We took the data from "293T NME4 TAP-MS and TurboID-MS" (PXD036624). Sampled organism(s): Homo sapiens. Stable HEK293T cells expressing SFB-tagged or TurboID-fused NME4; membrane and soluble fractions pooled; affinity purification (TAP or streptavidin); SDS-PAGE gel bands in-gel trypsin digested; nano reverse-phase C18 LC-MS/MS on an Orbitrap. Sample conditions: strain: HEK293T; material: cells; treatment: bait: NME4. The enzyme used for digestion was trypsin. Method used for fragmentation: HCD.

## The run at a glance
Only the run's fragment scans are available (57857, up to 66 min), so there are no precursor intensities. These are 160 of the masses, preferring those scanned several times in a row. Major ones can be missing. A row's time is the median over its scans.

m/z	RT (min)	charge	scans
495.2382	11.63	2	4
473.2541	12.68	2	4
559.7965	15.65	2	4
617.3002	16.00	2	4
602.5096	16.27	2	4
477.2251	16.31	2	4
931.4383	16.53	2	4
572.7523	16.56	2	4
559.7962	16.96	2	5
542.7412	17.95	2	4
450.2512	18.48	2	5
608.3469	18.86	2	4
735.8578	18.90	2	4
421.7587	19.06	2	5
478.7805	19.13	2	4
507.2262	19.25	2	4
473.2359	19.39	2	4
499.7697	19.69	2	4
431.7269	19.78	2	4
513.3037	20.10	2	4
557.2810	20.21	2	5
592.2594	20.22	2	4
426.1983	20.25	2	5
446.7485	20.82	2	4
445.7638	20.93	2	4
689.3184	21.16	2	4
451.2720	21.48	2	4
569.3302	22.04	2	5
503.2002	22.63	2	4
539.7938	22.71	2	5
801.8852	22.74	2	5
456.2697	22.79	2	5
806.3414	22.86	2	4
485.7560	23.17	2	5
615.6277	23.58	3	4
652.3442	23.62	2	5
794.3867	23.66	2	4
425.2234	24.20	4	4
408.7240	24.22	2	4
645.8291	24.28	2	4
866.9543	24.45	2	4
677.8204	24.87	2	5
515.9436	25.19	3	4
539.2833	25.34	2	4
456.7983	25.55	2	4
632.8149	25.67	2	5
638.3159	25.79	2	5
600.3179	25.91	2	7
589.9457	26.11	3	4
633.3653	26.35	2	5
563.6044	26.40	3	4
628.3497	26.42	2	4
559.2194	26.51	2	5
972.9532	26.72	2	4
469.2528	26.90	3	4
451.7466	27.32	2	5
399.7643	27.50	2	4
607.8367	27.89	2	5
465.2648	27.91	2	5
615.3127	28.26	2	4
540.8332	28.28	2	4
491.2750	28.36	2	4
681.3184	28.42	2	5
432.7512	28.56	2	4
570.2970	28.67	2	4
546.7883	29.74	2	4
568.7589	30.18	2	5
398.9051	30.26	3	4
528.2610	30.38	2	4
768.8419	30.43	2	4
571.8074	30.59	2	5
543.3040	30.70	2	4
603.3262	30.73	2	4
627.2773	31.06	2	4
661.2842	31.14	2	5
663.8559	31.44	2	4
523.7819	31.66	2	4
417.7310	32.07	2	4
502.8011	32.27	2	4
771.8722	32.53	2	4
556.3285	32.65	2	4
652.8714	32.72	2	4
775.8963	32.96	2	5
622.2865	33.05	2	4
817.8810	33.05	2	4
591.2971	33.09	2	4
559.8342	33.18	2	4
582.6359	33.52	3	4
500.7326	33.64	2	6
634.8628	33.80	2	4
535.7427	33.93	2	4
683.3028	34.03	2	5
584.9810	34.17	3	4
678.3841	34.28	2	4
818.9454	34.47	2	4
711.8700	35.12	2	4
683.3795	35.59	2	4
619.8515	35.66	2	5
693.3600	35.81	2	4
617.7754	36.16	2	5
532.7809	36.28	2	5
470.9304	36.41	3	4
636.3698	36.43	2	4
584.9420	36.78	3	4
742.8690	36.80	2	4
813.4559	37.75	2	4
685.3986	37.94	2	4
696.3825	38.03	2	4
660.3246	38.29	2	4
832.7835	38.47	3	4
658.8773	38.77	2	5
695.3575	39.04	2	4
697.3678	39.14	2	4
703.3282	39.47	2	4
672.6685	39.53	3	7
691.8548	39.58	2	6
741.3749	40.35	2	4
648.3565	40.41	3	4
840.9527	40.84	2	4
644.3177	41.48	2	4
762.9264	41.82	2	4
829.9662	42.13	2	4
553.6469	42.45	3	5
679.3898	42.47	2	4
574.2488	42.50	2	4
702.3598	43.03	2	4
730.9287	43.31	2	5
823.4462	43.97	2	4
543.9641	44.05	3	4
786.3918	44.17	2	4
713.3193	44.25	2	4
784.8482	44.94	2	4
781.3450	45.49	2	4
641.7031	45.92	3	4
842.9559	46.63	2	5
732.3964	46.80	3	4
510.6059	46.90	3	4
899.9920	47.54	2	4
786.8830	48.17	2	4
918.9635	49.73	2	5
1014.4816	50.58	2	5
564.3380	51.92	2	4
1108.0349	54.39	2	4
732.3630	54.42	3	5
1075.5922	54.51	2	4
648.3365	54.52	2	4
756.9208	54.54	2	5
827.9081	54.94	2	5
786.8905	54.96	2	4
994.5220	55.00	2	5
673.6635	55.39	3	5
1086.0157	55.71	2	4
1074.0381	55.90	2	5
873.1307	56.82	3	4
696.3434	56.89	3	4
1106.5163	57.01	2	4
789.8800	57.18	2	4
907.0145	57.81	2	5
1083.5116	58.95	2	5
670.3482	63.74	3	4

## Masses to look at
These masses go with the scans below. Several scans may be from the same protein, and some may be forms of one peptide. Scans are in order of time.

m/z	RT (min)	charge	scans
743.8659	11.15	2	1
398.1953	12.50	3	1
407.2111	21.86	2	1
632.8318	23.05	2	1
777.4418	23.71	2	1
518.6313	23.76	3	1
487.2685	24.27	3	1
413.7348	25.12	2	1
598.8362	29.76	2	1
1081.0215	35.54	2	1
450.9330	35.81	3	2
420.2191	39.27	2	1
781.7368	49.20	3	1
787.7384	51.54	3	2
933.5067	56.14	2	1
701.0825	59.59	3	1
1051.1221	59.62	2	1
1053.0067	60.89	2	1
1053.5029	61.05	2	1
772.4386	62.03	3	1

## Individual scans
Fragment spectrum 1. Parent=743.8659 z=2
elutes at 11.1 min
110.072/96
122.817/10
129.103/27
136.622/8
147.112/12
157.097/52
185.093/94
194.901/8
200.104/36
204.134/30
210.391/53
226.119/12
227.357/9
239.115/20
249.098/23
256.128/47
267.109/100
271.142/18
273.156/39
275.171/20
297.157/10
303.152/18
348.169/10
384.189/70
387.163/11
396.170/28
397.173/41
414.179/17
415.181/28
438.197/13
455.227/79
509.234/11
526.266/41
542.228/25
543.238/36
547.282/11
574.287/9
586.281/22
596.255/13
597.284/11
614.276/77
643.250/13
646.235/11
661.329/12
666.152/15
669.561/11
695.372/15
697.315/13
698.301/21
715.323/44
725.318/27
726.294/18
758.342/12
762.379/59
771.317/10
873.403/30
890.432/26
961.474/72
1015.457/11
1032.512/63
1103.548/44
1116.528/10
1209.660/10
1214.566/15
First choice: (+26)-SAAQAAAQTNSNAAGK (0.85)
Source protein: SERPINE1 mRNA-binding protein 1 (SERBP1, Q8NC51)
Peak annotations: y1 = 147.11, y2 = 204.13, y3 = 275.17, y6 = 547.28, y7 = 661.33, y8 = 762.38, y9 = 890.43, y10 = 961.47, y11 = 1032.51, y12 = 1103.55, b2 = 185.09, b3 = 256.13, b4 = 384.19, b5 = 455.23, b6 = 526.27, y1-H2O = 129.10, y9-NH3 = 873.40, y13-NH3 = 1214.57, b5-NH3 = 438.20, b6-NH3 = 509.23, a2 = 157.10, int AQ = 200.10, int AAQ = 271.14, int NSNA = 387.16

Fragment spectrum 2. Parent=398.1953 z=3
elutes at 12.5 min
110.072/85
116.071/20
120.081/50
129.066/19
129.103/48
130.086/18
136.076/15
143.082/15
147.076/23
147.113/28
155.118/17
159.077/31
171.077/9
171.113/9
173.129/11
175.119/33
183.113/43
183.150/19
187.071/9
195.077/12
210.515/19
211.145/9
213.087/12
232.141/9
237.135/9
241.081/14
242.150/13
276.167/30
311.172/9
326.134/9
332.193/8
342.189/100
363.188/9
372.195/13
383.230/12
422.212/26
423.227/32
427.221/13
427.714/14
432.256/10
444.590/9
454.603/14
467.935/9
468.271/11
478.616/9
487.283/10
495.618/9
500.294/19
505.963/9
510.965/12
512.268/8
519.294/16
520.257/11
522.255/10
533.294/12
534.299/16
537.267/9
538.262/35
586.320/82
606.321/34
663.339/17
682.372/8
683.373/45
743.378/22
First choice: SSFQHSSSLGR (0.99)
Source protein: Nitric oxide-associated protein 1 (NOA1, Q8NC60)
Peak annotations: y1 = 175.12, y2 = 232.14, y4 = 432.26, y5 = 519.29, y6 = 606.32, y7 = 743.38, y7^2+ = 372.20, y7-H2O^2+ = 363.19, y8-H2O^2+ = 427.22, y8-NH3^2+ = 427.71, a2 = 147.08, immonium H = 110.07, immonium F = 120.08

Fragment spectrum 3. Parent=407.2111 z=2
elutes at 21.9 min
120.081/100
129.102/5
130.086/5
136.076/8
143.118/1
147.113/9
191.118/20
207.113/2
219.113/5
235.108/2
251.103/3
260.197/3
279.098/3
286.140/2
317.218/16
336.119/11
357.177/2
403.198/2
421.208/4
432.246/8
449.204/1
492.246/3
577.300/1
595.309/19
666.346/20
First choice: FAYDGLK (0.99)
Source protein: NADH-ubiquinone oxidoreductase 75 kDa subunit, mitochondrial (NDUFS1, P28331)
Peak annotations: y1 = 147.11, y2 = 260.20, y3 = 317.22, y4 = 432.25, y5 = 595.31, y6 = 666.35, b2 = 219.11, y1-H2O = 129.10, y1-NH3 = 130.09, y5-H2O = 577.30, a2 = 191.12, int AY-CO = 207.11, int AY = 235.11, int YD-CO = 251.10, int YD = 279.10, int DGL = 286.14, int YDG = 336.12, int YDGL = 449.20, immonium F = 120.08, immonium Y = 136.08

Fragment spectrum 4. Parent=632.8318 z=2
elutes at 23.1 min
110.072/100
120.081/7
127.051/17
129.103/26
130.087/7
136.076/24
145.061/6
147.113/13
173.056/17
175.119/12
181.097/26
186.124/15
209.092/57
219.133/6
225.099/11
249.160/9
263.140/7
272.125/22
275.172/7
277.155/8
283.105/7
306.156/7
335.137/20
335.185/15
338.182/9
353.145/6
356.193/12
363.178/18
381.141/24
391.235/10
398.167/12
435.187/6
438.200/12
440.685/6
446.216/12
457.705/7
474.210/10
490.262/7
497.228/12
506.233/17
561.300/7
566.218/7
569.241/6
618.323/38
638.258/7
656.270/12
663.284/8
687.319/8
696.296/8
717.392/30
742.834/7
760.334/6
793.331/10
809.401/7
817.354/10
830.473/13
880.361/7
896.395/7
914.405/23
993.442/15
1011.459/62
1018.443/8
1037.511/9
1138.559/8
First choice: GDVYLVGATNAGK (0.99)
Source protein: Nitric oxide-associated protein 1 (NOA1, Q8NC60)
Peak annotations: y1 = 147.11, y3 = 275.17, y5 = 490.26, y6 = 561.30, y7 = 618.32, y8 = 717.39, y9 = 830.47, b2 = 173.06, b3 = 272.13, b4 = 435.19, y1-H2O = 129.10, y1-NH3 = 130.09, y2-H2O = 186.12, a2 = 145.06, immonium Y = 136.08

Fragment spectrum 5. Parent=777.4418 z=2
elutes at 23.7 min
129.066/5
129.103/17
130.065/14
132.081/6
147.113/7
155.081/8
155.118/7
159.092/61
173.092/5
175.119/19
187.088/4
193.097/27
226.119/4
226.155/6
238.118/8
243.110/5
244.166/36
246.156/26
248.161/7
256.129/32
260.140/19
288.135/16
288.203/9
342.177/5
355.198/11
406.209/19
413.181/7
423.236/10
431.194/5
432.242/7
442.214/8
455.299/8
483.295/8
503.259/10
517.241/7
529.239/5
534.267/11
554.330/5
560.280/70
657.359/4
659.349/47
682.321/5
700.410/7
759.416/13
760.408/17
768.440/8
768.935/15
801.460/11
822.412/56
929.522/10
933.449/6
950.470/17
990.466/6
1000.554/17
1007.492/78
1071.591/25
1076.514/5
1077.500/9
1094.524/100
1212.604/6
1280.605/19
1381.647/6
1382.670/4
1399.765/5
First choice: (+26)-KGTGIAAQTAGIAAAAR (0.30)
Source protein: Small ribosomal subunit protein uS11m (MRPS11, P82912), if the peptide is right
Peak annotations: y1 = 175.12, y2 = 246.16, y8 = 700.41, y9 = 801.46, y10 = 929.52, y11 = 1000.55, y12 = 1071.59, y16 = 1399.77, b1 = 155.12, b5 = 483.30, b6 = 554.33, a5 = 455.30, precursor-H2O^2+ = 768.44, precursor-NH3^2+ = 768.94

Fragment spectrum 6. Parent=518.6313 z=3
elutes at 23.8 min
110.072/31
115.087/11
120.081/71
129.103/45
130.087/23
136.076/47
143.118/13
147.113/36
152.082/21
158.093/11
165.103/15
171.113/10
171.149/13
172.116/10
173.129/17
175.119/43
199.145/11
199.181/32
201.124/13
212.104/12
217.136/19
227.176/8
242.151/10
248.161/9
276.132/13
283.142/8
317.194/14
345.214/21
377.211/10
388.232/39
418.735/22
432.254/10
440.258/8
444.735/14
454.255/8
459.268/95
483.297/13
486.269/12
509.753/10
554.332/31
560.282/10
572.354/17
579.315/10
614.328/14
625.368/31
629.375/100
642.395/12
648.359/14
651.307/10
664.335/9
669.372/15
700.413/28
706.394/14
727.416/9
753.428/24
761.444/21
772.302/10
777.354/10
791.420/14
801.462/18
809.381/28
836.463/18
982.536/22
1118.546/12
First choice: unidentified

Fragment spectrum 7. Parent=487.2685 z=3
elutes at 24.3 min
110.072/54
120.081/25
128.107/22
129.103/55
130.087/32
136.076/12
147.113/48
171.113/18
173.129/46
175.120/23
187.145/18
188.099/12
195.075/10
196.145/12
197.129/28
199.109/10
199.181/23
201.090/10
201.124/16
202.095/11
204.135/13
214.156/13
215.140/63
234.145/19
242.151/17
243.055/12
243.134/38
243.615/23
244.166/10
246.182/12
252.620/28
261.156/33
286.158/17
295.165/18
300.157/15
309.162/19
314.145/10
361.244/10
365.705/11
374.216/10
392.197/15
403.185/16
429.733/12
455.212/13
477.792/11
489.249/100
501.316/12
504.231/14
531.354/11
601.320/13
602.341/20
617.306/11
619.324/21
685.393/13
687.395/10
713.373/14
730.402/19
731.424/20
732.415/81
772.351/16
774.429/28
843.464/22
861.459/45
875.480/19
First choice: HAGHTLLQIPMGGK (0.99)
Source protein: Nitric oxide-associated protein 1 (NOA1, Q8NC60)
Peak annotations: y1 = 147.11, y2 = 204.14, y3 = 261.16, y4 = 392.20, y5 = 489.25, b4 = 403.19, b4^2+ = 202.10, b5 = 504.23, b5^2+ = 252.62, b6^2+ = 309.16, b7 = 730.40, b7^2+ = 365.71, b8^2+ = 429.73, y1-H2O = 129.10, y1-NH3 = 130.09, b5-H2O^2+ = 243.62, b6-H2O^2+ = 300.16, immonium H = 110.07

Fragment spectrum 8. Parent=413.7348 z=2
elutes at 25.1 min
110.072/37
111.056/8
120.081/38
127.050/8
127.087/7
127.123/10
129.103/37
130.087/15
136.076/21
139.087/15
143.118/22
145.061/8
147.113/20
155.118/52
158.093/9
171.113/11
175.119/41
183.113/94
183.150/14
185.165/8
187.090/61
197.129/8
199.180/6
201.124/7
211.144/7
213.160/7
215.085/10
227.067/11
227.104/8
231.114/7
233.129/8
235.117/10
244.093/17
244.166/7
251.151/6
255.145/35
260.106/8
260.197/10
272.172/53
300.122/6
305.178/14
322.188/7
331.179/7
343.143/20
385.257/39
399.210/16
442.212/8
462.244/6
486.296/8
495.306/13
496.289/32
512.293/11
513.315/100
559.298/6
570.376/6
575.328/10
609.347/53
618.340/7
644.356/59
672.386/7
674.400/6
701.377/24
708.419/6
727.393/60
First choice: (+26)-VGMQIPR (0.85)
Source protein: NADH-ubiquinone oxidoreductase 75 kDa subunit, mitochondrial (NDUFS1, P28331)
Peak annotations: y1 = 175.12, y2 = 272.17, y3 = 385.26, y4 = 513.32, y5 = 644.36, y6 = 701.38, b2 = 183.11, b4 = 442.21, y1-NH3 = 158.09, y2-NH3 = 255.15, y4-H2O = 495.31, y4-NH3 = 496.29, a2 = 155.12, int IP-CO = 183.15, int IP = 211.14, int MQ = 260.11

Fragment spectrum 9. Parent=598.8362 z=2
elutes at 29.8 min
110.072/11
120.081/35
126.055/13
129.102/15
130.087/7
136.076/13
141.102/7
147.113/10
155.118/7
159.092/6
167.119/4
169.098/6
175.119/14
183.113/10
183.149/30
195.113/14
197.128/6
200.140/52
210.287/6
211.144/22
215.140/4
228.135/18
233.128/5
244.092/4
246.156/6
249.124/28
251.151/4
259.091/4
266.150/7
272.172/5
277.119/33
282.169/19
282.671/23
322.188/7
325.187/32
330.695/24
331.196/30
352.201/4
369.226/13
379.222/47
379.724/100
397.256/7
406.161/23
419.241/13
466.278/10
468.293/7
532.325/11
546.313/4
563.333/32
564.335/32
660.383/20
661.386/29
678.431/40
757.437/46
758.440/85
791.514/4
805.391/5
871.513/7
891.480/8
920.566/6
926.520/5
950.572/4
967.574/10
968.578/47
First choice: FEEIPIAHIK (0.99)
Source protein: Small ribosomal subunit protein uS11m (MRPS11, P82912)
Peak annotations: y1 = 147.11, y3 = 397.26, y4 = 468.29, y6 = 678.43, y7 = 791.51, y8 = 920.57, b2 = 277.12, b3 = 406.16, y1-H2O = 129.10, y1-NH3 = 130.09, a2 = 249.12, immonium H = 110.07, immonium F = 120.08
Apparently also in the isolation window: NLPLPPPPPPR, 2+, precursor 597.85. Ions: y1 = 175.12, b2 = 228.14, y2 = 272.17, b3 = 325.19, y3 = 369.23, y4 = 466.28, y5 = 563.33, y6 = 660.38, y7 = 757.44, y9 = 967.57

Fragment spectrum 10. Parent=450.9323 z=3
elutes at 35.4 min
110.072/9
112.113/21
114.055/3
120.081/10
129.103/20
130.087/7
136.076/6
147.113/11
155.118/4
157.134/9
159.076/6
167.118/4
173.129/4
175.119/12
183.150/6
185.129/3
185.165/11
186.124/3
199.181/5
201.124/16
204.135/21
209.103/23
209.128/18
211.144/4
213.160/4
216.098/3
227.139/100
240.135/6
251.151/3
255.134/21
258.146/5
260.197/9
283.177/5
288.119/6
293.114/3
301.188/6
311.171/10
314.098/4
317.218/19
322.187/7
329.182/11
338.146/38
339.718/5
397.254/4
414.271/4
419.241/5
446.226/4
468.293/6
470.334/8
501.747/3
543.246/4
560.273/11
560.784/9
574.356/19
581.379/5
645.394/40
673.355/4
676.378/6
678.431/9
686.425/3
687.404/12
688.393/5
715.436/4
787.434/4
First choice: unidentified

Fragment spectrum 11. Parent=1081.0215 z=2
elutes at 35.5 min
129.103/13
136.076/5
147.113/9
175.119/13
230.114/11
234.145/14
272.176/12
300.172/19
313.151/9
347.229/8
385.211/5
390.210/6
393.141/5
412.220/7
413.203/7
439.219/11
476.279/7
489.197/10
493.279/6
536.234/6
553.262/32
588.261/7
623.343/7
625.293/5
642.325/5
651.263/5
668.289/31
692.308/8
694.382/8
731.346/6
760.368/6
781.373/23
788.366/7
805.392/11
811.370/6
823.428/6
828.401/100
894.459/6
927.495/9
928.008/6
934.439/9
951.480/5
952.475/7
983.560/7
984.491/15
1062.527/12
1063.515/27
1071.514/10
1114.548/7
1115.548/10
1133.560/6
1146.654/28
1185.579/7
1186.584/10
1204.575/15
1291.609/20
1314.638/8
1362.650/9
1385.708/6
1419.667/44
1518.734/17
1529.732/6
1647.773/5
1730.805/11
First choice: no confident match
Some peaks fit a peptide that may have been co-isolated: AENNSEVGASGYGVPGPTWDR, 2+, precursor 1082.00. Ions: y1 = 175.12, y6 = 731.35, y7 = 828.40, y9 = 984.49, y11 = 1204.58, y12 = 1291.61, y13 = 1362.65, y14 = 1419.67, y15 = 1518.73, y16 = 1647.77

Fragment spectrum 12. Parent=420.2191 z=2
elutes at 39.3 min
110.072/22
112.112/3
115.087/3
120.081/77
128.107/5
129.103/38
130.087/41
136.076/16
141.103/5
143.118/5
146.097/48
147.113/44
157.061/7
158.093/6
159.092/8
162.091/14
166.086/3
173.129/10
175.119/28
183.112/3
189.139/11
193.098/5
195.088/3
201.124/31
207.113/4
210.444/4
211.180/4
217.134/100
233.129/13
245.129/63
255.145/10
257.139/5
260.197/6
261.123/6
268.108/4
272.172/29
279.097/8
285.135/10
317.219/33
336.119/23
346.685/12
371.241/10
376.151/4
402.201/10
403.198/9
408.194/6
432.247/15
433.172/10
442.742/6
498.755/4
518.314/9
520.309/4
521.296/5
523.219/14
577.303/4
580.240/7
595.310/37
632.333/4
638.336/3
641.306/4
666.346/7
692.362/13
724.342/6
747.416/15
Relative to scan 3, the neutral mass is about 26.02 Da heavier. Recurring here: that scan's y1, y2, y3, y4, y5 and y6. Moved by the same mass: scan 3's b2 to 245.13.
First choice: (+26)-FAYDGLK (0.75)
Source protein: NADH-ubiquinone oxidoreductase 75 kDa subunit, mitochondrial (NDUFS1, P28331), if the peptide is right
Peak annotations: y1 = 147.11, y2 = 260.20, y3 = 317.22, y4 = 432.25, y5 = 595.31, y6 = 666.35, b2 = 245.13, b3 = 408.19, b4 = 523.22, b5 = 580.24, y1-H2O = 129.10, y1-NH3 = 130.09, y5-H2O = 577.30, a1 = 146.10, a2 = 217.13, int YD = 279.10, int YDG = 336.12, immonium F = 120.08, immonium Y = 136.08

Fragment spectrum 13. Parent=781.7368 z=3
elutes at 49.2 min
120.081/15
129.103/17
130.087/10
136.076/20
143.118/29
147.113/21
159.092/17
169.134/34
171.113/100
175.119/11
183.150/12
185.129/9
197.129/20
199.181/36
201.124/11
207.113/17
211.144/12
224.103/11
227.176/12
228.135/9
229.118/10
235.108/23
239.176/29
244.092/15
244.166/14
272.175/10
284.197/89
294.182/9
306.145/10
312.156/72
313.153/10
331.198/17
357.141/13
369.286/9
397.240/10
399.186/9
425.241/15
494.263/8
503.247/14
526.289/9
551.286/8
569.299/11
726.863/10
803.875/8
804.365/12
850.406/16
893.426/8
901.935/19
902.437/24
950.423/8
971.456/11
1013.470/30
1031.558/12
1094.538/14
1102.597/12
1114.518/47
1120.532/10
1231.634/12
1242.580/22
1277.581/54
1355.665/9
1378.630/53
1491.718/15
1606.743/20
First choice: VALIGSPVDLTYTYD(-h2o)HLGDSPK (0.85)
Source protein: NADH-ubiquinone oxidoreductase 75 kDa subunit, mitochondrial (NDUFS1, P28331)
Peak annotations: y1 = 147.11, y2 = 244.17, y3 = 331.20, y5 = 503.25, y8 = 850.41, y9 = 1013.47, y10 = 1114.52, y11 = 1277.58, y12 = 1378.63, y13 = 1491.72, y14 = 1606.74, y14^2+ = 803.88, y16^2+ = 901.94, b2 = 171.11, b3 = 284.20, y1-H2O = 129.10, y1-NH3 = 130.09, y16-NH3^2+ = 893.43, a2 = 143.12, int PV-CO = 169.13, int AL = 185.13, int PV = 197.13, int LI-CO = 199.18, int DL-CO = 201.12, int LI = 227.18, int DL = 229.12, int PVD = 312.16, int GDSP = 357.14, int SPVD = 399.19, int PVDL = 425.24, int PVDLT = 526.29, immonium Y = 136.08, y16^2+ 13C = 902.44

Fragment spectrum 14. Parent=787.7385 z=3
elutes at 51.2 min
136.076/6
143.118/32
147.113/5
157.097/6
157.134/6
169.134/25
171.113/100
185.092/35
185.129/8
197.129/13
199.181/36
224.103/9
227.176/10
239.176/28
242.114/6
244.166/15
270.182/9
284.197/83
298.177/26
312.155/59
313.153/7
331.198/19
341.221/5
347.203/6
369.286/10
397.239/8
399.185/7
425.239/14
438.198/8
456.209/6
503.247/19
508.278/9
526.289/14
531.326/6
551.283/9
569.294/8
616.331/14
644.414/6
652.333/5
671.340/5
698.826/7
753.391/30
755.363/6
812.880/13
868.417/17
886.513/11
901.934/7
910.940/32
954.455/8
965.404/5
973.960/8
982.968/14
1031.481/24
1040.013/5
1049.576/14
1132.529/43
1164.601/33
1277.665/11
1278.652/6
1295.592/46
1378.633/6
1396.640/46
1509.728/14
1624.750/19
Relative to scan 13, this peptide measures about 18.01 Da heavier. Shared peaks include scan 13's b2, b3, y1, y2, y3 and y5. Shifted by that mass: scan 13's y8 to 868.42, y9 to 1031.48, y10 to 1132.53, y11 to 1295.59, y12 to 1396.64.
First choice: VALIGSPVDLTYTYDHLGDSPK (0.99)
Source protein: NADH-ubiquinone oxidoreductase 75 kDa subunit, mitochondrial (NDUFS1, P28331)
Peak annotations: y1 = 147.11, y2 = 244.17, y3 = 331.20, y5 = 503.25, y6 = 616.33, y7 = 753.39, y8 = 868.42, y9 = 1031.48, y10 = 1132.53, y11 = 1295.59, y12 = 1396.64, y12^2+ = 698.83, y13 = 1509.73, y13^2+ = 755.36, y14 = 1624.75, y14^2+ = 812.88, y16^2+ = 910.94, y17^2+ = 954.46, y18^2+ = 982.97, b2 = 171.11, b3 = 284.20, y3-H2O^2+ = 157.10, y12-H2O = 1378.63, y16-H2O^2+ = 901.93, y18-H2O^2+ = 973.96, a2 = 143.12, int AL-CO = 157.13, int PV-CO = 169.13, int SP = 185.09, int AL = 185.13, int PV = 197.13, int LI-CO = 199.18, int GSP-H2O = 224.10, int LI = 227.18, int GSP = 242.11, int PVD = 312.16, int SPVD = 399.19, int PVDL = 425.24, int PVDLT = 526.29, immonium Y = 136.08

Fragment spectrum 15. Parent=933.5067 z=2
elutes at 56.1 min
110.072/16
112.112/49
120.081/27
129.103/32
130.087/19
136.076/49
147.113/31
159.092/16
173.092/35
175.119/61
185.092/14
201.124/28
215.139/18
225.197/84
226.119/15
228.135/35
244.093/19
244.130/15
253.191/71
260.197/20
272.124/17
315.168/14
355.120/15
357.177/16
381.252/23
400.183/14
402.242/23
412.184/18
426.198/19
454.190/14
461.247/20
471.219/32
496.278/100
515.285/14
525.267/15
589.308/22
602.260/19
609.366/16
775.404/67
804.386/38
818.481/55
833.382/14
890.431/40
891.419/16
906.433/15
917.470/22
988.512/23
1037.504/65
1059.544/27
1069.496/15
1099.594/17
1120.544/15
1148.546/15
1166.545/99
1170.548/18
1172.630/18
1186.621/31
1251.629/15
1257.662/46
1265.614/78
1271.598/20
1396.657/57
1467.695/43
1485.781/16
First choice: (+26)-ILQDIASGSHPFSQVLK (0.90)
Source protein: NADH-ubiquinone oxidoreductase 75 kDa subunit, mitochondrial (NDUFS1, P28331)
Peak annotations: y1 = 147.11, y2 = 260.20, y7 = 818.48, y10 = 1099.59, y11 = 1186.62, y12 = 1257.66, y14 = 1485.78, b2 = 253.19, b3 = 381.25, b4 = 496.28, b5 = 609.37, y1-H2O = 129.10, y1-NH3 = 130.09, a1 = 112.11, a2 = 225.20, int SQV = 315.17, int LQD = 357.18, immonium H = 110.07, immonium F = 120.08

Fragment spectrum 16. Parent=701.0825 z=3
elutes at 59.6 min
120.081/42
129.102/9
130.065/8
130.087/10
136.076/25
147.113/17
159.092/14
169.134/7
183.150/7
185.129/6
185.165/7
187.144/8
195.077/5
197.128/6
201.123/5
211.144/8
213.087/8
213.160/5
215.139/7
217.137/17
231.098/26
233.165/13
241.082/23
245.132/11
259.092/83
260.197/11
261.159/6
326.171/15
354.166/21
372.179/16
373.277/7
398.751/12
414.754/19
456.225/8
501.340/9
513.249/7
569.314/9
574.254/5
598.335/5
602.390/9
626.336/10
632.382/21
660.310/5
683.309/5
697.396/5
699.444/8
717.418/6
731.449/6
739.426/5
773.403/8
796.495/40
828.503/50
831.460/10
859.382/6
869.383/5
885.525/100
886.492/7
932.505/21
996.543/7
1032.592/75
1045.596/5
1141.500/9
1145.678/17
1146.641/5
First choice: LVN(deam)QQLLADPLVPPQLTIK (0.70) or LVNQ(deam)QLLADPLVPPQLTIK (0.10) or LVNQQ(deam)LLADPLVPPQLTIK (0.10)
Positional isomers that this scan does not fully resolve.
Source protein: NADH-ubiquinone oxidoreductase 75 kDa subunit, mitochondrial (NDUFS1, P28331)
Peak annotations under the best match: y1 = 147.11, y2 = 260.20, y5 = 602.39, y6 = 699.44, y7 = 796.50, y7^2+ = 398.75, b2 = 213.16, b6 = 697.40, b9 = 996.54, y1-H2O = 129.10, y1-NH3 = 130.09, a2 = 185.17

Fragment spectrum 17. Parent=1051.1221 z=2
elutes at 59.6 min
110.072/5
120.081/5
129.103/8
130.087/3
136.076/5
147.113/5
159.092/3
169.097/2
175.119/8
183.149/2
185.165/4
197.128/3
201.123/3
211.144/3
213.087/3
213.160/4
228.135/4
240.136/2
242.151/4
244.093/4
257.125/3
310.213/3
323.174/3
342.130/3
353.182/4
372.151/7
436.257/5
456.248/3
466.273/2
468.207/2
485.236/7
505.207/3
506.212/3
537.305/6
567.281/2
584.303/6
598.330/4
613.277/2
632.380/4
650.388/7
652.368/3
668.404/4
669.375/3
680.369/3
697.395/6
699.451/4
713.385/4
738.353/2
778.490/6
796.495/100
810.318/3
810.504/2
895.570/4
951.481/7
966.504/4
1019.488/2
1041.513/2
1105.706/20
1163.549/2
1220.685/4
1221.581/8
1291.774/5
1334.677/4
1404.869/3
First choice: LVN(deam)QQLLADPLVPPQLTIK (0.90) or LVNQ(deam)QLLADPLVPPQLTIK (0.05)
Positional isomers that this scan does not fully resolve.
Source protein: NADH-ubiquinone oxidoreductase 75 kDa subunit, mitochondrial (NDUFS1, P28331)
Peak annotations under the best match: y1 = 147.11, y6 = 699.45, y7 = 796.50, y8 = 895.57, y10 = 1105.71, y12 = 1291.77, y13 = 1404.87, b2 = 213.16, b4 = 456.25, b5 = 584.30, b6 = 697.40, y1-H2O = 129.10, y1-NH3 = 130.09, y7-H2O = 778.49, b5-NH3 = 567.28, b6-NH3 = 680.37, a2 = 185.17, int PL-CO = 183.15, int VP = 197.13, int PL = 211.14, int DP = 213.09, int QL = 242.15, int N(deam)Q = 244.09, int QQ = 257.13, int PLV = 310.21, int PPQ = 323.17, int N(deam)QQ = 372.15, int PPQL = 436.26, int N(deam)QQL = 485.24, int PPQLT = 537.31, int PLVPPQ = 632.38, int PPQLTI = 650.39

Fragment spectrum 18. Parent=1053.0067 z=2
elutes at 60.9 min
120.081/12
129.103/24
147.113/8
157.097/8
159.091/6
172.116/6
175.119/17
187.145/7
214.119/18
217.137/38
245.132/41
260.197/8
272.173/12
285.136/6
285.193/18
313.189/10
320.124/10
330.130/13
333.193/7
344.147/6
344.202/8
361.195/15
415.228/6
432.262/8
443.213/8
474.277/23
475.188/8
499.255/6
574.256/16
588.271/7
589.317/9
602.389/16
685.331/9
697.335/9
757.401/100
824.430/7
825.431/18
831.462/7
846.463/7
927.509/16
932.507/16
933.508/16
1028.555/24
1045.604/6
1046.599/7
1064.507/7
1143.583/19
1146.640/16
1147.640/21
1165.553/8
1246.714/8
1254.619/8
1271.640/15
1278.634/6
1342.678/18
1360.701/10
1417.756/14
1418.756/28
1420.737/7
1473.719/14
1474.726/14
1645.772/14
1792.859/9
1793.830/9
First choice: GVGVFGDMAQDTGIPADIWR (0.99)
Source protein: Methionine--tRNA ligase, cytoplasmic (MARS1, P56192)
Peak annotations: y1 = 175.12, y2 = 361.20, y4 = 589.32, y6 = 757.40, y8 = 927.51, y9 = 1028.56, y10 = 1143.58, y11 = 1271.64, y12 = 1342.68, y13 = 1473.72, y15 = 1645.77, b2 = 157.10, b3 = 214.12, b4 = 313.19, y11-NH3 = 1254.62, a2 = 129.10, a4 = 285.19, int FGD = 320.12, immonium F = 120.08, immonium W = 159.09, y13 13C = 1474.73
Apparently also in the isolation window: MLVDDIGDVTITNDGATILK, 2+, precursor 1052.55. Ions: y1 = 147.11, b2 = 245.13, y2 = 260.20, b3 = 344.20, b5 = 574.26, y6 = 602.39, y8 = 831.46, y9 = 932.51, y11 = 1146.64, y14 = 1417.76

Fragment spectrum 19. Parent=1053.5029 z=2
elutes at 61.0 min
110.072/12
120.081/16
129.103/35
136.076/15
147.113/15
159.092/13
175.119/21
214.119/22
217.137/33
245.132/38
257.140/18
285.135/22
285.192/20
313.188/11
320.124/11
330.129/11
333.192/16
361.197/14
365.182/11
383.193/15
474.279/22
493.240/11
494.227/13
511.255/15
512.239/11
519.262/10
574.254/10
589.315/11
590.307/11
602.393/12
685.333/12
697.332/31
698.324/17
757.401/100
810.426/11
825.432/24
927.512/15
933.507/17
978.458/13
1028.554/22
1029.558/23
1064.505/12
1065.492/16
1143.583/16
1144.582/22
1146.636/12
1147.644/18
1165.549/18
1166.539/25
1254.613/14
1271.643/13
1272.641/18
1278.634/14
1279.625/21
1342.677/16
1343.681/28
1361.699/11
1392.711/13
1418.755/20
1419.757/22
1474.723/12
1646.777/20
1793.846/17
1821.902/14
Compared with scan 18, this peptide measures about 0.99 Da heavier. Recurring here: scan 18's b4, y1, y2, y4, y6, y8, y9 and y10. Moved by the same mass: that scan's y11 to 1272.64, y12 to 1343.68, y13 to 1474.72, y15 to 1646.78.
First choice: GVGVFGDMAQ(deam)DTGIPADIWR (0.65)
Source protein: Methionine--tRNA ligase, cytoplasmic (MARS1, P56192), if the peptide is right
Peak annotations: y1 = 175.12, y2 = 361.20, y3 = 474.28, y4 = 589.32, y6 = 757.40, y8 = 927.51, y9 = 1028.55, y10 = 1143.58, y11 = 1272.64, y12 = 1343.68, y13 = 1474.72, y15 = 1646.78, y16 = 1793.85, b3 = 214.12, b4 = 313.19, y11-H2O = 1254.61, a2 = 129.10, a4 = 285.19, int FGD = 320.12, immonium F = 120.08, immonium W = 159.09, y9 13C = 1029.56, y10 13C = 1144.58

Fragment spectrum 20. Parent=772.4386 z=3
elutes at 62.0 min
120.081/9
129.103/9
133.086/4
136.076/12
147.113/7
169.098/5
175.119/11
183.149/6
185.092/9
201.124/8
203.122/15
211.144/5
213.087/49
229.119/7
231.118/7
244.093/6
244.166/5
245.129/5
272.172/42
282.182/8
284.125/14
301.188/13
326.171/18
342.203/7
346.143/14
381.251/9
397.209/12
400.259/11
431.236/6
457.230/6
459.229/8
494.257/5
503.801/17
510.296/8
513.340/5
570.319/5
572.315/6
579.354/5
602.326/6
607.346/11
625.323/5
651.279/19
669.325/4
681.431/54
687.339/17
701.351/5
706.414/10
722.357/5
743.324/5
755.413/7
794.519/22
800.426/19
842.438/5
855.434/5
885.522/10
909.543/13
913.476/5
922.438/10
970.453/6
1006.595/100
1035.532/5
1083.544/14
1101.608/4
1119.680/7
First choice: MVDLLDLPDALLPDLPALVGPK (0.99)
Source protein: Nitric oxide-associated protein 1 (NOA1, Q8NC60)
Peak annotations: y1 = 147.11, y2 = 244.17, y3 = 301.19, y4 = 400.26, y5 = 513.34, y7 = 681.43, y8 = 794.52, y9 = 909.54, y10 = 1006.60, y10^2+ = 503.80, y11 = 1119.68, b2 = 231.12, b3 = 346.14, b4 = 459.23, b5 = 572.32, b6 = 687.34, b7 = 800.43, b10 = 1083.54, y1-H2O = 129.10, b6-H2O = 669.33, a2 = 203.12, a4 = 431.24, int PA = 169.10, int LP-CO = 183.15, int PD-CO = 185.09, int DL-CO = 201.12, int LP = 211.14, int PD = 213.09, int DL = 229.12, int LPA = 282.18, int PDA = 284.13, int DLP = 326.17, int DLL = 342.20, int PALV = 381.25, int LPDA = 397.21, int DLLD = 457.23, int PDALL = 510.30, int PDALLP = 607.35

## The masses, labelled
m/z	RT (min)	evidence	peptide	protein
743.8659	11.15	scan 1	(+26)-SAAQAAAQTNSNAAGK	SERBP1
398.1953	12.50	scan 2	SSFQHSSSLGR	NOA1
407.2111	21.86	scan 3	FAYDGLK	NDUFS1
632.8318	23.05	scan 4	GDVYLVGATNAGK	NOA1
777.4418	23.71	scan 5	(+26)-KGTGIAAQTAGIAAAAR (only a guess)	MRPS11, if the peptide is right
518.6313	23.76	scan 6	unknown	-
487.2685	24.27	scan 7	HAGHTLLQIPMGGK	NOA1
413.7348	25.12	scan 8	(+26)-VGMQIPR	NDUFS1
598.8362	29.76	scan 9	FEEIPIAHIK	MRPS11
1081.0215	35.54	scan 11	unknown	-
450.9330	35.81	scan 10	unknown	-
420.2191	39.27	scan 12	(+26)-FAYDGLK (uncertain)	NDUFS1, if the peptide is right
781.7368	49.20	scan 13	VALIGSPVDLTYTYD(-h2o)HLGDSPK	NDUFS1
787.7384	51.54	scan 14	VALIGSPVDLTYTYDHLGDSPK	NDUFS1
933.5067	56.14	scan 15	(+26)-ILQDIASGSHPFSQVLK	NDUFS1
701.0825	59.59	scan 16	LVN(deam)QQLLADPLVPPQLTIK (site uncertain)	NDUFS1
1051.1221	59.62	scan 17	LVN(deam)QQLLADPLVPPQLTIK (site uncertain)	NDUFS1
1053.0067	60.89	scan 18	GVGVFGDMAQDTGIPADIWR	MARS1
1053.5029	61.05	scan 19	GVGVFGDMAQ(deam)DTGIPADIWR (uncertain)	MARS1, if the peptide is right
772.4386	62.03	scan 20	MVDLLDLPDALLPDLPALVGPK	NOA1

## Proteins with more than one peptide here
- Scans 2, 4, 7 and 20: 4 peptides of Nitric oxide-associated protein 1 (NOA1, Q8NC60). These scans cover residues 40-50, 220-241, 339-351 and 581-594 of its 698 residues.
- Scans 3, 8, 13, 14, 15, 16 and 17: 5 peptides of NADH-ubiquinone oxidoreductase 75 kDa subunit, mitochondrial (NDUFS1, P28331). These scans cover residues 56-62, 292-298, 429-467 and 674-692 of its 727 residues. Scan 12 may belong here too.